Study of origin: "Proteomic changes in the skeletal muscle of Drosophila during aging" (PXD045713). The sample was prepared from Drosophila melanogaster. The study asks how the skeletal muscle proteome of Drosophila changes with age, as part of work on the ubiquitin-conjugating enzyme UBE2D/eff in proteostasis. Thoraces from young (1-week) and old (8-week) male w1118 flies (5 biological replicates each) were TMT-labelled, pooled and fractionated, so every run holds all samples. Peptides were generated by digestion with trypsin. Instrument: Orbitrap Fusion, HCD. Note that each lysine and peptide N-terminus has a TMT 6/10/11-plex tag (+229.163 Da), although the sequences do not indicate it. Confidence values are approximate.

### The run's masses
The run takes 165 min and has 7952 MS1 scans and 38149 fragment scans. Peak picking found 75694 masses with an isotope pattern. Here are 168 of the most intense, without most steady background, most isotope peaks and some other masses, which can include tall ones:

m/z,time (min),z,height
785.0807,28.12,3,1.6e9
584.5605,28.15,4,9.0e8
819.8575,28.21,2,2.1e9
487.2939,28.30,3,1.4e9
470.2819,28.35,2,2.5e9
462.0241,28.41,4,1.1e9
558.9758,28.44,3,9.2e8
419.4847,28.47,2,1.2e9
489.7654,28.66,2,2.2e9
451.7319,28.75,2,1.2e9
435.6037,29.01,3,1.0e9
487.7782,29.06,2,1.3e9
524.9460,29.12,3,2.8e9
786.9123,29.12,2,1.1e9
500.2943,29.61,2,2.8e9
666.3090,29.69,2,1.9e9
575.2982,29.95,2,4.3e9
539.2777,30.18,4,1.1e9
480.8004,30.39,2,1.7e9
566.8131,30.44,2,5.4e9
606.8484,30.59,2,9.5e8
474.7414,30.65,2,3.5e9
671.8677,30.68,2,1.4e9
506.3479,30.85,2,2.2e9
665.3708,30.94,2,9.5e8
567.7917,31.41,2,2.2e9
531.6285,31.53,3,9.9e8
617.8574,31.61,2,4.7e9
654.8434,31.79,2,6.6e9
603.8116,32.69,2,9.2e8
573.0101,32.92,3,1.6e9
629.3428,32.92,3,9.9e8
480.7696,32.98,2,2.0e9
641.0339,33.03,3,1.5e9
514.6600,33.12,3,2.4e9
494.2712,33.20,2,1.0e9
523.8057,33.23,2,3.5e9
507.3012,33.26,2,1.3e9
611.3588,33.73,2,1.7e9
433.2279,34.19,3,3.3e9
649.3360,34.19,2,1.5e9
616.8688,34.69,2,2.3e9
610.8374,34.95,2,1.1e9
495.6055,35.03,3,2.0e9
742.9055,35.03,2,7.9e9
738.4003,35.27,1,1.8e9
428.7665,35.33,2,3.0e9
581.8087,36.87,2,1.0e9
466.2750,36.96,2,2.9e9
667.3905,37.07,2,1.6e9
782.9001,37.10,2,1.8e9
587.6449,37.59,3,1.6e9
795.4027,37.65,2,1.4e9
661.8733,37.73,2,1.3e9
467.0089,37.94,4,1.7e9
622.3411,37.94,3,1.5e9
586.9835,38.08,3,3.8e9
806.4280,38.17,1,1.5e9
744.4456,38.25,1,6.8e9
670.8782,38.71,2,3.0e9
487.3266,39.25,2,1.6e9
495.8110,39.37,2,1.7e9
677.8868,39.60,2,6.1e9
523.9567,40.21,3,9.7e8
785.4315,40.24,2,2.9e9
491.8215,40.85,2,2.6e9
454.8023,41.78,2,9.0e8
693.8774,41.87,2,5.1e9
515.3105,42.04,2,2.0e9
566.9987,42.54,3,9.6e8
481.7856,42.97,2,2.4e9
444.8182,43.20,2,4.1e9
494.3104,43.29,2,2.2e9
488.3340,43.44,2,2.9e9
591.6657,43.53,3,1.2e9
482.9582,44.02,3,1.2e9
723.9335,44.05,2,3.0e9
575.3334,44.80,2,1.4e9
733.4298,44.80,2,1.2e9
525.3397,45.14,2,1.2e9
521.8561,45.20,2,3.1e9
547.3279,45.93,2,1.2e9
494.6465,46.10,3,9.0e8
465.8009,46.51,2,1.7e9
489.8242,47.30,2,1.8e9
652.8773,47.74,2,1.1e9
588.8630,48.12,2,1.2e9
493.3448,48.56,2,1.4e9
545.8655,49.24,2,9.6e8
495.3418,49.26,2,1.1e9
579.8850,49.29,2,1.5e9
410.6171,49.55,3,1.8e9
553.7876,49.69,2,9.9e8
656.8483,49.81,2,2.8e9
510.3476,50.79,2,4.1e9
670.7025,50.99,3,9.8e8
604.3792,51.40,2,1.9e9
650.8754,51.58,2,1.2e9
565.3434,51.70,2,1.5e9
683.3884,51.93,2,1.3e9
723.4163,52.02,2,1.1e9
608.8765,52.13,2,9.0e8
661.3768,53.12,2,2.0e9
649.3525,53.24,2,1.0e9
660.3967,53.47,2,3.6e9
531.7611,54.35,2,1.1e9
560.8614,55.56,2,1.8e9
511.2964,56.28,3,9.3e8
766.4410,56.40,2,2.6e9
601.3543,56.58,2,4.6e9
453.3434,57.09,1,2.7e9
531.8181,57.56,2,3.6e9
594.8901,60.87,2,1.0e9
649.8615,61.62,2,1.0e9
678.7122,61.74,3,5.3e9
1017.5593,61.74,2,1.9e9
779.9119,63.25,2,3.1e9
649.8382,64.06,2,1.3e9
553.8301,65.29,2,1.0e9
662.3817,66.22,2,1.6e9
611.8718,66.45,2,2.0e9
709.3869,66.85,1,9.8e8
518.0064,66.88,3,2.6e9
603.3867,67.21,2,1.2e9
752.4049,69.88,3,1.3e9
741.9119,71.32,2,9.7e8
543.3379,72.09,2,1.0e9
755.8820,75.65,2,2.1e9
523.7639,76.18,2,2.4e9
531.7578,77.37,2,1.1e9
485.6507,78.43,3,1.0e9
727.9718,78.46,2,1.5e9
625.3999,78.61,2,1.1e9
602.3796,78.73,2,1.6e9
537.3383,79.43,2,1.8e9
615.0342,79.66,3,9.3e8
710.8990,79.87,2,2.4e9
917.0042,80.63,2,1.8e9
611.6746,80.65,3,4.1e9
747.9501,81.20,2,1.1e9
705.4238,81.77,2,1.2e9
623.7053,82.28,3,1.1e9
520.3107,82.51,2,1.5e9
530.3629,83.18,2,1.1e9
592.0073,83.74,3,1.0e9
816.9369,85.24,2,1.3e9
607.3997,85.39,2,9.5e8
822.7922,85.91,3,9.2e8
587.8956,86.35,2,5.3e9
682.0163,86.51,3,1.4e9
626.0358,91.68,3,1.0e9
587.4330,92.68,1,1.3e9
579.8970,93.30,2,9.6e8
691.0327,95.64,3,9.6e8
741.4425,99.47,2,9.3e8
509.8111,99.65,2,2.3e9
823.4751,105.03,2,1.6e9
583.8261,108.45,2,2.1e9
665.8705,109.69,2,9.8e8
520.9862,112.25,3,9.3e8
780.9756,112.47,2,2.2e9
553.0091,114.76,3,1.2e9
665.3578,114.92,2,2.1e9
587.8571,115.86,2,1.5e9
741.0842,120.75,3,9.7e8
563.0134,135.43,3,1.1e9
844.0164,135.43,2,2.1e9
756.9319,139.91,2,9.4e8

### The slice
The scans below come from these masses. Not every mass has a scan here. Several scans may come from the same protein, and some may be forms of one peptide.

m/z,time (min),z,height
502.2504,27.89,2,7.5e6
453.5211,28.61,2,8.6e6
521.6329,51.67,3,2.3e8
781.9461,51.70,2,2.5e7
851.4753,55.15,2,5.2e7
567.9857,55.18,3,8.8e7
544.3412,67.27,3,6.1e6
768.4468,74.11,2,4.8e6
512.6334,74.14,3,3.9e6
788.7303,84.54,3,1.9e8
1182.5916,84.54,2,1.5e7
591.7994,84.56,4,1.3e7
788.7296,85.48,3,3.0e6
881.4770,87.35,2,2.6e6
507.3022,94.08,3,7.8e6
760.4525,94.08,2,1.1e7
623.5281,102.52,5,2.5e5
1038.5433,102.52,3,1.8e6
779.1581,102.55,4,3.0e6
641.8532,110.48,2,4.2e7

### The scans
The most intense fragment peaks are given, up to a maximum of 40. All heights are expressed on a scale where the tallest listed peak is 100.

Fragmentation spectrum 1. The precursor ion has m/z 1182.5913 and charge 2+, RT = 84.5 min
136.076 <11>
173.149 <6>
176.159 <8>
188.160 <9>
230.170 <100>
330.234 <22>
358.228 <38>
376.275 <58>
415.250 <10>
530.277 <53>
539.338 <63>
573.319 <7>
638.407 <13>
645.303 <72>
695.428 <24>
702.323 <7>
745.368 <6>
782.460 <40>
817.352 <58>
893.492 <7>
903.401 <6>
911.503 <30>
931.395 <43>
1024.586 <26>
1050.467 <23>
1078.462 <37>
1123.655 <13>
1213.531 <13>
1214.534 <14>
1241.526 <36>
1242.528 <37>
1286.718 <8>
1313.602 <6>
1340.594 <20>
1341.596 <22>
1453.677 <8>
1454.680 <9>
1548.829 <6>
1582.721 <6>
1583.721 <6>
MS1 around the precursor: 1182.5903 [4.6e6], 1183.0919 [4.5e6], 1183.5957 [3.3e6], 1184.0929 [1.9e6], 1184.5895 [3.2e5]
Putative peptide: QGDDGDNFYVIESGVYK - 99%
Annotation: cleaved tag = 230.17, b4 = 645.30, y2 = 539.34, b6 = 817.35, y1 = 376.28, b3 = 530.28, b7 = 931.40, y5 = 782.46, b1 = 358.23, b8 = 1078.46, b9 13C = 1242.53, b9 = 1241.53, y6 = 911.50, y7 = 1024.59, y4 = 695.43, a8 = 1050.47, b10 13C = 1341.60, a1 = 330.23, b10 = 1340.59, a9 13C = 1214.53, y8 = 1123.66, a9 = 1213.53, y3 = 638.41, immonium Y = 136.08, b2 = 415.25, b11 13C = 1454.68, y9 = 1286.72, b11 = 1453.68, y6-H2O = 893.49, b5 = 702.32, b12 13C = 1583.72, a7 = 903.40, b12 = 1582.72

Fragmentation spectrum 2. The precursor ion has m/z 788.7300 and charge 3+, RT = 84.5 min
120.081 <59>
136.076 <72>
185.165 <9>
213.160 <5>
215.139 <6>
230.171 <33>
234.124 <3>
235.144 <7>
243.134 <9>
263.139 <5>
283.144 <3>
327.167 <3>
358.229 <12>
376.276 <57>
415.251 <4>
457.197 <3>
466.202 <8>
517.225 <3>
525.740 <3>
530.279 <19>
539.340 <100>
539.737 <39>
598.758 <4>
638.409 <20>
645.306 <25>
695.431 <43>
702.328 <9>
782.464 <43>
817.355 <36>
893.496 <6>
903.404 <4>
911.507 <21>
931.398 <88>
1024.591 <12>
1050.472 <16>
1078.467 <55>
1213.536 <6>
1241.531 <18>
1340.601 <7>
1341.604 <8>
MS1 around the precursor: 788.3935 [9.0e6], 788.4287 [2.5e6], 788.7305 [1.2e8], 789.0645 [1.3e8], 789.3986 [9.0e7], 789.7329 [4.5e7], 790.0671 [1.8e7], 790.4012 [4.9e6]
Same neutral mass as scan 1, in a different charge state and at about the same time. Recurring here: scan 1's b10, y1, y2, y3, y4, y5, y6 and y7.
Putative peptide: QGDDGDNFYVIESGVYK - 99%
Annotation: y2 = 539.34, b7 = 931.40, immonium Y = 136.08, immonium F = 120.08, y1 = 376.28, b8 = 1078.47, y5 = 782.46, y4 = 695.43, b6 = 817.36, cleaved tag = 230.17, b4 = 645.31, y6 = 911.51, y3 = 638.41, b3 = 530.28, b9 = 1241.53, a8 = 1050.47, b1 = 358.23, y7 = 1024.59, b5 = 702.33, internal IE = 243.13, internal VI-CO = 185.17, b10 13C = 1341.60, internal YV-CO = 235.14, b10 = 1340.60, internal IE-CO = 215.14, a9 = 1213.54, y6-H2O = 893.50, internal VI = 213.16, internal YV = 263.14, b2 = 415.25, a7 = 903.40

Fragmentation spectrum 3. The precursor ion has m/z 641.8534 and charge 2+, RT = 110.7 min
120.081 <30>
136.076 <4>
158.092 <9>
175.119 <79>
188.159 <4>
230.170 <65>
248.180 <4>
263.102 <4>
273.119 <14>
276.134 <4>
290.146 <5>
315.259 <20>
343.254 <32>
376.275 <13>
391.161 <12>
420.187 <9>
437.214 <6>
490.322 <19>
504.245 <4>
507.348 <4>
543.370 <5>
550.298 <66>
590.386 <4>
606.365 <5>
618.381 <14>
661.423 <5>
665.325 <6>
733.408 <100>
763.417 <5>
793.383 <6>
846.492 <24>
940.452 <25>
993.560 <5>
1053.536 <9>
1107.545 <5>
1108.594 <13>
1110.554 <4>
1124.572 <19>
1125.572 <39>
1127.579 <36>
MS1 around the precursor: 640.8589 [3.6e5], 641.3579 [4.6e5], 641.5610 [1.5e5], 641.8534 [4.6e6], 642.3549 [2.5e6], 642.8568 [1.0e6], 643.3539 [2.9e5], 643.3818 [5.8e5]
Putative peptide: LFQDLFDR - 99%
Annotation: b4 = 733.41, y1 = 175.12, y4 = 550.30, cleaved tag = 230.17, b1 = 343.25, immonium F = 120.08, y7 = 940.45, b5 = 846.49, a1 = 315.26, b2 = 490.32, y2-NH3 = 273.12, b3 = 618.38, b7 = 1108.59, internal FQD = 391.16, y1-NH3 = 158.09, y3-NH3 = 420.19, y5 = 665.33, y6 = 793.38, y3 = 437.21, b6 = 993.56, y2 = 290.15, internal FQ = 276.13, a3 = 590.39, internal FQDL = 504.25, internal FD = 263.10

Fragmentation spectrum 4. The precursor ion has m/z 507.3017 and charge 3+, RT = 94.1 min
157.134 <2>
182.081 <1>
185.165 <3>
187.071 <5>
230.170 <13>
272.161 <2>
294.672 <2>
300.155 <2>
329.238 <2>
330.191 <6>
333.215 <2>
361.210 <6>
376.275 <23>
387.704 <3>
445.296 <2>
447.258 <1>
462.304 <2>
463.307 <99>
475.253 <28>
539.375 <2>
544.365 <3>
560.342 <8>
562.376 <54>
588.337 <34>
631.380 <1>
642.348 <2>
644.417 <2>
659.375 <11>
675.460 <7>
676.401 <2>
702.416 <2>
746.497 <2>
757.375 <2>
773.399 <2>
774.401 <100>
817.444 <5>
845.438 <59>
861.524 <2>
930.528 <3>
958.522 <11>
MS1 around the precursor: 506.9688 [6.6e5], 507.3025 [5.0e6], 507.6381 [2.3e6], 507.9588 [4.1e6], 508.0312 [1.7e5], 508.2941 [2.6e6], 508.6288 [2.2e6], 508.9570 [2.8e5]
Putative peptide: MNLADALVSK - 99%
Annotation: b5 = 774.40, y2 = 463.31, b6 = 845.44, y3 = 562.38, b3 = 588.34, b2 = 475.25, y1 = 376.28, cleaved tag = 230.17, b7 = 958.52, b4 = 659.38, a3 = 560.34, y4 = 675.46, b1 = 361.21, a6 = 817.44, internal AD = 187.07, a7 = 930.53, y3-H2O = 544.37, b4-NH3 = 642.35, y6 = 861.52, b5-NH3 = 757.38, internal LAD = 300.16, y5 = 746.50, y2-H2O = 445.30, a1 = 333.22, a2 = 447.26, a4 = 631.38

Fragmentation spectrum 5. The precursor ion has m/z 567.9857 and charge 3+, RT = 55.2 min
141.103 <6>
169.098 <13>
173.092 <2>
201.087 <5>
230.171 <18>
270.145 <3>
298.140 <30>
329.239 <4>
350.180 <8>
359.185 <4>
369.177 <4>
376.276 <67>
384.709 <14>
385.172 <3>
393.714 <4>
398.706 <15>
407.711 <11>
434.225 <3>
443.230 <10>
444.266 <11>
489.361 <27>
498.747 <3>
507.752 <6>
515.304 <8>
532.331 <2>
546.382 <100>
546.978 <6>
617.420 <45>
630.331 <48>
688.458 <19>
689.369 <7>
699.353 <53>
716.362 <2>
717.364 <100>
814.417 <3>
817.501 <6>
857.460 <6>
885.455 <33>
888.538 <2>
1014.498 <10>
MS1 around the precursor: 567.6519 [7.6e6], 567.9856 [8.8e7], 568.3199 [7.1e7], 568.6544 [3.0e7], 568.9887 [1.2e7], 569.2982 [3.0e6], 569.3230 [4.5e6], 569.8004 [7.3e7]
Putative peptide: VDADSPAEAAGLK - 99%
Annotation: b5 = 717.36, y3 = 546.38, y1 = 376.28, b5-H2O = 699.35, b4 = 630.33, y4 = 617.42, b7 = 885.46, internal PAE = 298.14, y2 = 489.36, y5 = 688.46, cleaved tag = 230.17, internal PA = 169.10, b2 = 444.27, b8 = 1014.50, b3 = 515.30, a5 = 689.37, internal PA-CO = 141.10, y6 = 817.50, a7 = 857.46, internal AE = 201.09, b1 = 329.24, internal PAEA = 369.18, b6 = 814.42, internal SPAE = 385.17, y7 = 888.54, internal AE-CO = 173.09

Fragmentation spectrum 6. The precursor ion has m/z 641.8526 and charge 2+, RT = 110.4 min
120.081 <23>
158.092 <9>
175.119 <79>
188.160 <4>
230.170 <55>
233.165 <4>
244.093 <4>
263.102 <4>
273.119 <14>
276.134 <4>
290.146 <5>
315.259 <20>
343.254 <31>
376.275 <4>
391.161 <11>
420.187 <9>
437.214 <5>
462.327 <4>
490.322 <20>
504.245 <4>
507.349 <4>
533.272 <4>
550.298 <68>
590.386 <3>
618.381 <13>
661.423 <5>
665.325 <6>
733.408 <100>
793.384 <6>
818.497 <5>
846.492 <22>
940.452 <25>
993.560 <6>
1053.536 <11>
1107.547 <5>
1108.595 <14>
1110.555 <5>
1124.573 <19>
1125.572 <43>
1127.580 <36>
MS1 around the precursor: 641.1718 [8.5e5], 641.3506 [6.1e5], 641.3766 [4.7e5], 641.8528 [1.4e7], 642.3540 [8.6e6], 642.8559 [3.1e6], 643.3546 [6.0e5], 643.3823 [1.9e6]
The same precursor as scan 3 and at about the same time. Recurring here: that scan's b7, y1, y2, y3, y4, y5, y6 and y7.
Putative peptide: LFQDLFDR - 99%
Annotation: b4 = 733.41, y1 = 175.12, y4 = 550.30, cleaved tag = 230.17, b1 = 343.25, y7 = 940.45, immonium F = 120.08, b5 = 846.49, b2 = 490.32, a1 = 315.26, b7 = 1108.60, y2-NH3 = 273.12, b3 = 618.38, internal FQD = 391.16, y3-NH3 = 420.19, y1-NH3 = 158.09, y6 = 793.38, y5 = 665.33, b6 = 993.56, y3 = 437.21, y2 = 290.15, a5 = 818.50, internal FQ = 276.13, internal FD = 263.10, a2 = 462.33, internal QD = 244.09, internal FQDL = 504.25, y4-NH3 = 533.27, a3 = 590.39

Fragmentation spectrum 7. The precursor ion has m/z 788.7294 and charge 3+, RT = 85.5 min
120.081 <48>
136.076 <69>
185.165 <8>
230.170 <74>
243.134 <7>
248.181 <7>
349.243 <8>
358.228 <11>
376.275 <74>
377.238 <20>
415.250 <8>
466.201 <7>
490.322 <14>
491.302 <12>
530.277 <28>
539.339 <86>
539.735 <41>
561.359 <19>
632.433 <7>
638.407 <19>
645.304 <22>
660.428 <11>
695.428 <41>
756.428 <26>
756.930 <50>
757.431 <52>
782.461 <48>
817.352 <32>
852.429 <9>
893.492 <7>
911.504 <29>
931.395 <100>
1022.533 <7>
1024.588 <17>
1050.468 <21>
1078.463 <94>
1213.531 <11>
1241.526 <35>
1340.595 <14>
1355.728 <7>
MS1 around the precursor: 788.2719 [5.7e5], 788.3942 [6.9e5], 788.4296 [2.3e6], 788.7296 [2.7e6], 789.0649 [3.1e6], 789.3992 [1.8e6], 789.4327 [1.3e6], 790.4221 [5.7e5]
The same neutral mass as scan 1, in a different charge state. The peaks in common include that scan's b10, y1, y2, y3, y4, y5, y6 and y7.
Putative peptide: QGDDGDNFYVIESGVYK - 99%
Annotation: b7 = 931.40, b8 = 1078.46, y2 = 539.34, y1 = 376.28, cleaved tag = 230.17, immonium Y = 136.08, immonium F = 120.08, y5 = 782.46, y4 = 695.43, b9 = 1241.53, b6 = 817.35, y6 = 911.50, b3 = 530.28, b4 = 645.30, a8 = 1050.47, y3 = 638.41, y7 = 1024.59, b10 = 1340.60, b1 = 358.23, a9 = 1213.53, b2 = 415.25, y6-H2O = 893.49, internal IE = 243.13

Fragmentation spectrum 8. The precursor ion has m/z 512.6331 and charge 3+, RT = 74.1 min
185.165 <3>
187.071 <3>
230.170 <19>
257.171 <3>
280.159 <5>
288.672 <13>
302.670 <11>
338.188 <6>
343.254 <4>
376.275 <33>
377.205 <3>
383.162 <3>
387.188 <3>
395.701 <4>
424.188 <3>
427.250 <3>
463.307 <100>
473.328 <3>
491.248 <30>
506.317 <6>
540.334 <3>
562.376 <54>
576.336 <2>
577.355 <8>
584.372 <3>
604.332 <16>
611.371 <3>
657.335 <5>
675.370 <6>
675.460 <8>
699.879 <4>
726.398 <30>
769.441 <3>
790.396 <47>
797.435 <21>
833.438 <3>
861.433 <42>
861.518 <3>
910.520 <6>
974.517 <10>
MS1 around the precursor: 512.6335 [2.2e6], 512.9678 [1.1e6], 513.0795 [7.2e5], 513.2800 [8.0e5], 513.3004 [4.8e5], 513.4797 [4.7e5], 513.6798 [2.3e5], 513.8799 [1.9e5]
Compared with scan 4, this peptide measures about 15.99 Da heavier. Recurring here: that scan's y1, y2, y3, y4 and y6. Shifted by that mass: scan 4's b1 to 377.21, b2 to 491.25, b3 to 604.33, b4 to 675.37, b5 to 790.40.
Putative peptide: M[Oxidation]NLADALVSK - 99%
Annotation: y2 = 463.31, y3 = 562.38, b5 = 790.40, b6 = 861.43, y1 = 376.28, b5-CH4SO = 726.40, b2 = 491.25, b6-CH4SO = 797.44, cleaved tag = 230.17, b3 = 604.33, b7 = 974.52, y4 = 675.46, b7-CH4SO = 910.52, b4 = 675.37, b2-CH4SO = 427.25, internal AD = 187.07, b3-CH4SO = 540.33, b4-CH4SO = 611.37, b1 = 377.21, a6 = 833.44, y6 = 861.52, a3 = 576.34

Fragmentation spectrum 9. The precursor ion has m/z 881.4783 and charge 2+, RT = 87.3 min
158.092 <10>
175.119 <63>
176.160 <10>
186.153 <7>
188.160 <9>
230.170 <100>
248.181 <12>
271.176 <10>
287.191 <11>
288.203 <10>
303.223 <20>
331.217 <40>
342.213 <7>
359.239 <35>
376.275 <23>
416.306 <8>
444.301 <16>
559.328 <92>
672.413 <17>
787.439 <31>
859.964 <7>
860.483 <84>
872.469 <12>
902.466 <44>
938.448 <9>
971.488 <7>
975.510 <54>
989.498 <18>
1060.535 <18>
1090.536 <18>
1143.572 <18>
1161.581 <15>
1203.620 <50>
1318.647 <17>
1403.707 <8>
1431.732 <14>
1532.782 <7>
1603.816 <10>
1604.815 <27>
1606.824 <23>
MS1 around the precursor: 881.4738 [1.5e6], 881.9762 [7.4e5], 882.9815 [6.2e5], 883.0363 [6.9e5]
Putative peptide: TLDIDDSATLEALR - 99%
Annotation: cleaved tag = 230.17, b3 = 559.33, y8 = 860.48, y1 = 175.12, y9 = 975.51, y11 = 1203.62, b6 = 902.47, b1 = 331.22, y3 = 359.24, b5 = 787.44, a1 = 303.22, b9-H2O = 1143.57, b7 = 989.50, b8 = 1060.54, y10 = 1090.54, y12 = 1318.65, b4 = 672.41, b2 = 444.30, b9 = 1161.58, y13 = 1431.73, prec-H2O^2 = 872.47, y2 = 288.20, y1-NH3 = 158.09, y2-NH3 = 271.18, a2 = 416.31, b11 = 1403.71, y3-NH3 = 342.21, b7-H2O = 971.49

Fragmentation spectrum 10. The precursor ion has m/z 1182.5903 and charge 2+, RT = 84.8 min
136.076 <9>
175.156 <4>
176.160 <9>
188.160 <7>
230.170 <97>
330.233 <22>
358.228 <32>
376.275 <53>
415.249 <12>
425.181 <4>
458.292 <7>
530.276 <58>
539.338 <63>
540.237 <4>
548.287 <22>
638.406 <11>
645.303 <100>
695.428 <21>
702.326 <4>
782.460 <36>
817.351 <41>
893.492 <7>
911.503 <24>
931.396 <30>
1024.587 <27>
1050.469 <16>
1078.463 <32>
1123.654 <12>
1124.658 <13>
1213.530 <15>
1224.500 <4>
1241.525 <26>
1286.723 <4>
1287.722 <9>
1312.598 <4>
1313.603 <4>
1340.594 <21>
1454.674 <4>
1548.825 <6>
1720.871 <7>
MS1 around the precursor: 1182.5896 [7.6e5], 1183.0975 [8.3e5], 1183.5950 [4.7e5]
The same neutral mass as scan 7, at another charge. Recurring here: that scan's b10, y1, y2, y3, y4, y5, y6 and y7.
Putative peptide: QGDDGDNFYVIESGVYK - 99%
Annotation: b4 = 645.30, cleaved tag = 230.17, y2 = 539.34, b3 = 530.28, y1 = 376.28, b6 = 817.35, y5 = 782.46, b1 = 358.23, b8 = 1078.46, b7 = 931.40, y7 = 1024.59, b9 = 1241.53, y6 = 911.50, a1 = 330.23, b10 = 1340.59, y4 = 695.43, a8 = 1050.47, a9 = 1213.53, y8 13C = 1124.66, y8 = 1123.65, b2 = 415.25, y3 = 638.41, immonium Y = 136.08, y6-H2O = 893.49, a10 13C = 1313.60, a10 = 1312.60, y9 = 1286.72, b5 = 702.33, internal NFY = 425.18, b9-NH3 = 1224.50

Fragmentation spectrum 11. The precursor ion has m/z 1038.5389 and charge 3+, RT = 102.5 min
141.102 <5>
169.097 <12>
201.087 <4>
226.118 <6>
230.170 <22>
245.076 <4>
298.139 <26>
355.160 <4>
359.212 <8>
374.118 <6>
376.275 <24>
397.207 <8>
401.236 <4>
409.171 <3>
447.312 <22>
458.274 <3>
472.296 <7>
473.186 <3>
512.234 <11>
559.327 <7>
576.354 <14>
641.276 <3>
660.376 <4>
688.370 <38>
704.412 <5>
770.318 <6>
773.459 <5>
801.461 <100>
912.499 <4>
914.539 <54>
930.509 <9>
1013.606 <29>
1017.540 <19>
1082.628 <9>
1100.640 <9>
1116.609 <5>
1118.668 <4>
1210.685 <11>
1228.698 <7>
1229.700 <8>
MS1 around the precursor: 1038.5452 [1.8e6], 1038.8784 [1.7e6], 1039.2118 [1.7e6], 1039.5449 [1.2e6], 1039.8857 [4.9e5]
Putative peptide: ELSELLVSQPAEVDEEVSEPQEAK - 99%
Annotation: b5 = 801.46, b6 = 914.54, b4 = 688.37, b7 = 1013.61, internal PAE = 298.14, y1 = 376.28, cleaved tag = 230.17, y2 = 447.31, y7 = 1017.54, y3 = 576.35, internal PA = 169.10, internal PAEVD = 512.23, b9-H2O = 1210.69, b8 = 1100.64, b8-H2O = 1082.63, y6 = 930.51, b9 13C = 1229.70, b1 = 359.21, internal PAEV = 397.21, b9 = 1228.70, b3 = 559.33, b2 = 472.30, internal DEE = 374.12, internal QP = 226.12, y8 = 1116.61, a5 = 773.46, y4 = 704.41, internal PA-CO = 141.10, internal DE = 245.08, y6-H2O = 912.50, internal EPQ = 355.16, a4 = 660.38, y5^2 = 401.24, internal AE = 201.09, internal PAEVDE = 641.28, internal EVDE = 473.19

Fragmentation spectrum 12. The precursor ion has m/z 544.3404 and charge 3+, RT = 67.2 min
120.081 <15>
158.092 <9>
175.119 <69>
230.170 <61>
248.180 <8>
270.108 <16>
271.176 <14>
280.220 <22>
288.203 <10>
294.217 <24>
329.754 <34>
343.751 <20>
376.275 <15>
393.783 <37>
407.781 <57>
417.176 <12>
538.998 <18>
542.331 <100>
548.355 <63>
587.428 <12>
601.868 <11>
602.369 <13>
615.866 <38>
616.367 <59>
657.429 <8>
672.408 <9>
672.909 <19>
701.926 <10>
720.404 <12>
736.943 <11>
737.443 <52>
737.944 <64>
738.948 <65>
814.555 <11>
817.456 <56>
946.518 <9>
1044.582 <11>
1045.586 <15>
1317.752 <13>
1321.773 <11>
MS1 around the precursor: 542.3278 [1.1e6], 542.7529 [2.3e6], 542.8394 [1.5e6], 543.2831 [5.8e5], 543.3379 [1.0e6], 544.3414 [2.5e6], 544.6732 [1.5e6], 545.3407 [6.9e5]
Putative peptide: KVQPGDFIIR - 99%
Annotation: b6^2 = 542.33, y1 = 175.12, y4 = 548.36, cleaved tag = 230.17, b3^2 = 407.78, y7 = 817.46, b7^2 = 615.87, b1^2 = 294.22, b2^2 = 343.75, internal PGD = 270.11, immonium F = 120.08, y2-NH3 = 271.18, b1 = 587.43, internal PGDF = 417.18, y6 = 720.40, b3 = 814.56, y9 = 1044.58, y2 = 288.20, b8^2 = 672.41, y1-NH3 = 158.09

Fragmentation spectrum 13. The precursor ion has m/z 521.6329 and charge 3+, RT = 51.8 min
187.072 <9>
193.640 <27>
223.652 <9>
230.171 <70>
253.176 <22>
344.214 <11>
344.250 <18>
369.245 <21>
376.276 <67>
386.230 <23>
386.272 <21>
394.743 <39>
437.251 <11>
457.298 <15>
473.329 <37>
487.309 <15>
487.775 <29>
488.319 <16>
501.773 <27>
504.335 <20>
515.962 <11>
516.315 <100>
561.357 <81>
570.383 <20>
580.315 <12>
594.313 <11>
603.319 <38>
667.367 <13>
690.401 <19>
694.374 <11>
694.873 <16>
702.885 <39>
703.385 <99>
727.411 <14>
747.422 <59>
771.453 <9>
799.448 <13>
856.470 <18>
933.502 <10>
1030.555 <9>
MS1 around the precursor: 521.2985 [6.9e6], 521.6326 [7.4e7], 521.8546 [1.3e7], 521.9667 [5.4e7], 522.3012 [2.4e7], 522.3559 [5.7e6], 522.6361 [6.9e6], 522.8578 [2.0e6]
Putative peptide: RFPWGEGQK - 99%
Annotation: b2-NH3 = 516.32, y3 = 561.36, cleaved tag = 230.17, y1 = 376.28, y5 = 747.42, b1^2 = 193.64, b6^2 = 501.77, b1 = 386.27, y2 = 504.34, y4 = 690.40, b5-NH3 = 856.47, y2-NH3 = 487.31, b4-NH3 = 799.45, y8-H2O^2 = 580.32, b8^2 = 594.31, b5^2 = 437.25, prec-NH3^3 = 515.96, y6 = 933.50, y7 = 1030.56, internal GE = 187.07

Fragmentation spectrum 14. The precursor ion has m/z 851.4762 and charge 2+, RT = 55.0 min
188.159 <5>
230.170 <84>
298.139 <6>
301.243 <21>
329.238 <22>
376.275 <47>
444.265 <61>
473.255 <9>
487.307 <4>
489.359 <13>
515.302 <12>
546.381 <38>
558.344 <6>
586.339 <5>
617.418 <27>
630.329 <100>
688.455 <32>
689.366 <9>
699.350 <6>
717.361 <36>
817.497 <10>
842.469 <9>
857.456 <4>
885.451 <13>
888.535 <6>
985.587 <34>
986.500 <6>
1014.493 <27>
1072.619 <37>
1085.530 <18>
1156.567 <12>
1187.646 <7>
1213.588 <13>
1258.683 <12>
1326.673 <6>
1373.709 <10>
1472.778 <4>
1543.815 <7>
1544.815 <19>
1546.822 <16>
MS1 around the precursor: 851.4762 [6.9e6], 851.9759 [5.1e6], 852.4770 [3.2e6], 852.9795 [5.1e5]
Same neutral mass as scan 5, in a different charge state and at about the same time. Recurring here: scan 5's b8, y1, y2, y3, y4, y5, y6 and y7.
Putative peptide: VDADSPAEAAGLK - 99%
Annotation: b4 = 630.33, cleaved tag = 230.17, b2 = 444.27, y1 = 376.28, y3 = 546.38, y9 = 1072.62, b5 = 717.36, y8 = 985.59, y5 = 688.46, y4 = 617.42, b8 = 1014.49, b1 = 329.24, a1 = 301.24, b9 = 1085.53, y2 = 489.36, b11 = 1213.59, b7 = 885.45, b10 = 1156.57, y11 = 1258.68, b3 = 515.30, y6 = 817.50, y12 = 1373.71, prec-H2O^2 = 842.47, a5 = 689.37, y10 = 1187.65, a8 = 986.50, internal PAE = 298.14, b12 = 1326.67, y7 = 888.54, b5-H2O = 699.35, a3 = 487.31, a7 = 857.46

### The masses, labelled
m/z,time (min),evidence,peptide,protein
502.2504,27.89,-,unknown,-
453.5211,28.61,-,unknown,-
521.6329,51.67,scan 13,RFPWGEGQK,levy
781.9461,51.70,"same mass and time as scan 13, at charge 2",RFPWGEGQK,levy
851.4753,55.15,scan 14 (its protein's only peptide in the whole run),VDADSPAEAAGLK,Sip1 (rests on one peptide)
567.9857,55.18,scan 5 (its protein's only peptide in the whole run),VDADSPAEAAGLK,Sip1 (rests on one peptide)
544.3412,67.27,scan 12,KVQPGDFIIR,Pka-R2
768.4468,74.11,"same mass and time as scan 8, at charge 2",M[Oxidation]NLADALVSK,Pka-R2
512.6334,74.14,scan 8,M[Oxidation]NLADALVSK,Pka-R2
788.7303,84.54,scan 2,QGDDGDNFYVIESGVYK,Pka-R2
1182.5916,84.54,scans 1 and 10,QGDDGDNFYVIESGVYK,Pka-R2
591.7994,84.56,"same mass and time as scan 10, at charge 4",QGDDGDNFYVIESGVYK,Pka-R2
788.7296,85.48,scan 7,QGDDGDNFYVIESGVYK,Pka-R2
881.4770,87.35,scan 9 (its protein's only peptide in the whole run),TLDIDDSATLEALR,Mtr4 (rests on one peptide)
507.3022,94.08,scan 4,MNLADALVSK,Pka-R2
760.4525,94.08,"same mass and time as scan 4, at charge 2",MNLADALVSK,Pka-R2
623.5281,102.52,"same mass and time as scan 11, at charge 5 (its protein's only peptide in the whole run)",ELSELLVSQPAEVDEEVSEPQEAK,RNA-binding protein NOB1 (Q9W2Y4) (rests on one peptide)
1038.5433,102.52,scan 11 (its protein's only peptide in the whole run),ELSELLVSQPAEVDEEVSEPQEAK,RNA-binding protein NOB1 (Q9W2Y4) (rests on one peptide)
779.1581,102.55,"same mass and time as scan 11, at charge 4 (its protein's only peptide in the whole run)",ELSELLVSQPAEVDEEVSEPQEAK,RNA-binding protein NOB1 (Q9W2Y4) (rests on one peptide)
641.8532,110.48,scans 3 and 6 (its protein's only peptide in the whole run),LFQDLFDR,gish (rests on one peptide)

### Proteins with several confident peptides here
- Scans 1, 2, 4, 7, 8, 10 and 12: 3 peptides of cAMP-dependent protein kinase type II regulatory subunit (Pka-R2, P81900). These scans cover residues 144-170 and 252-261 of its 377 residues.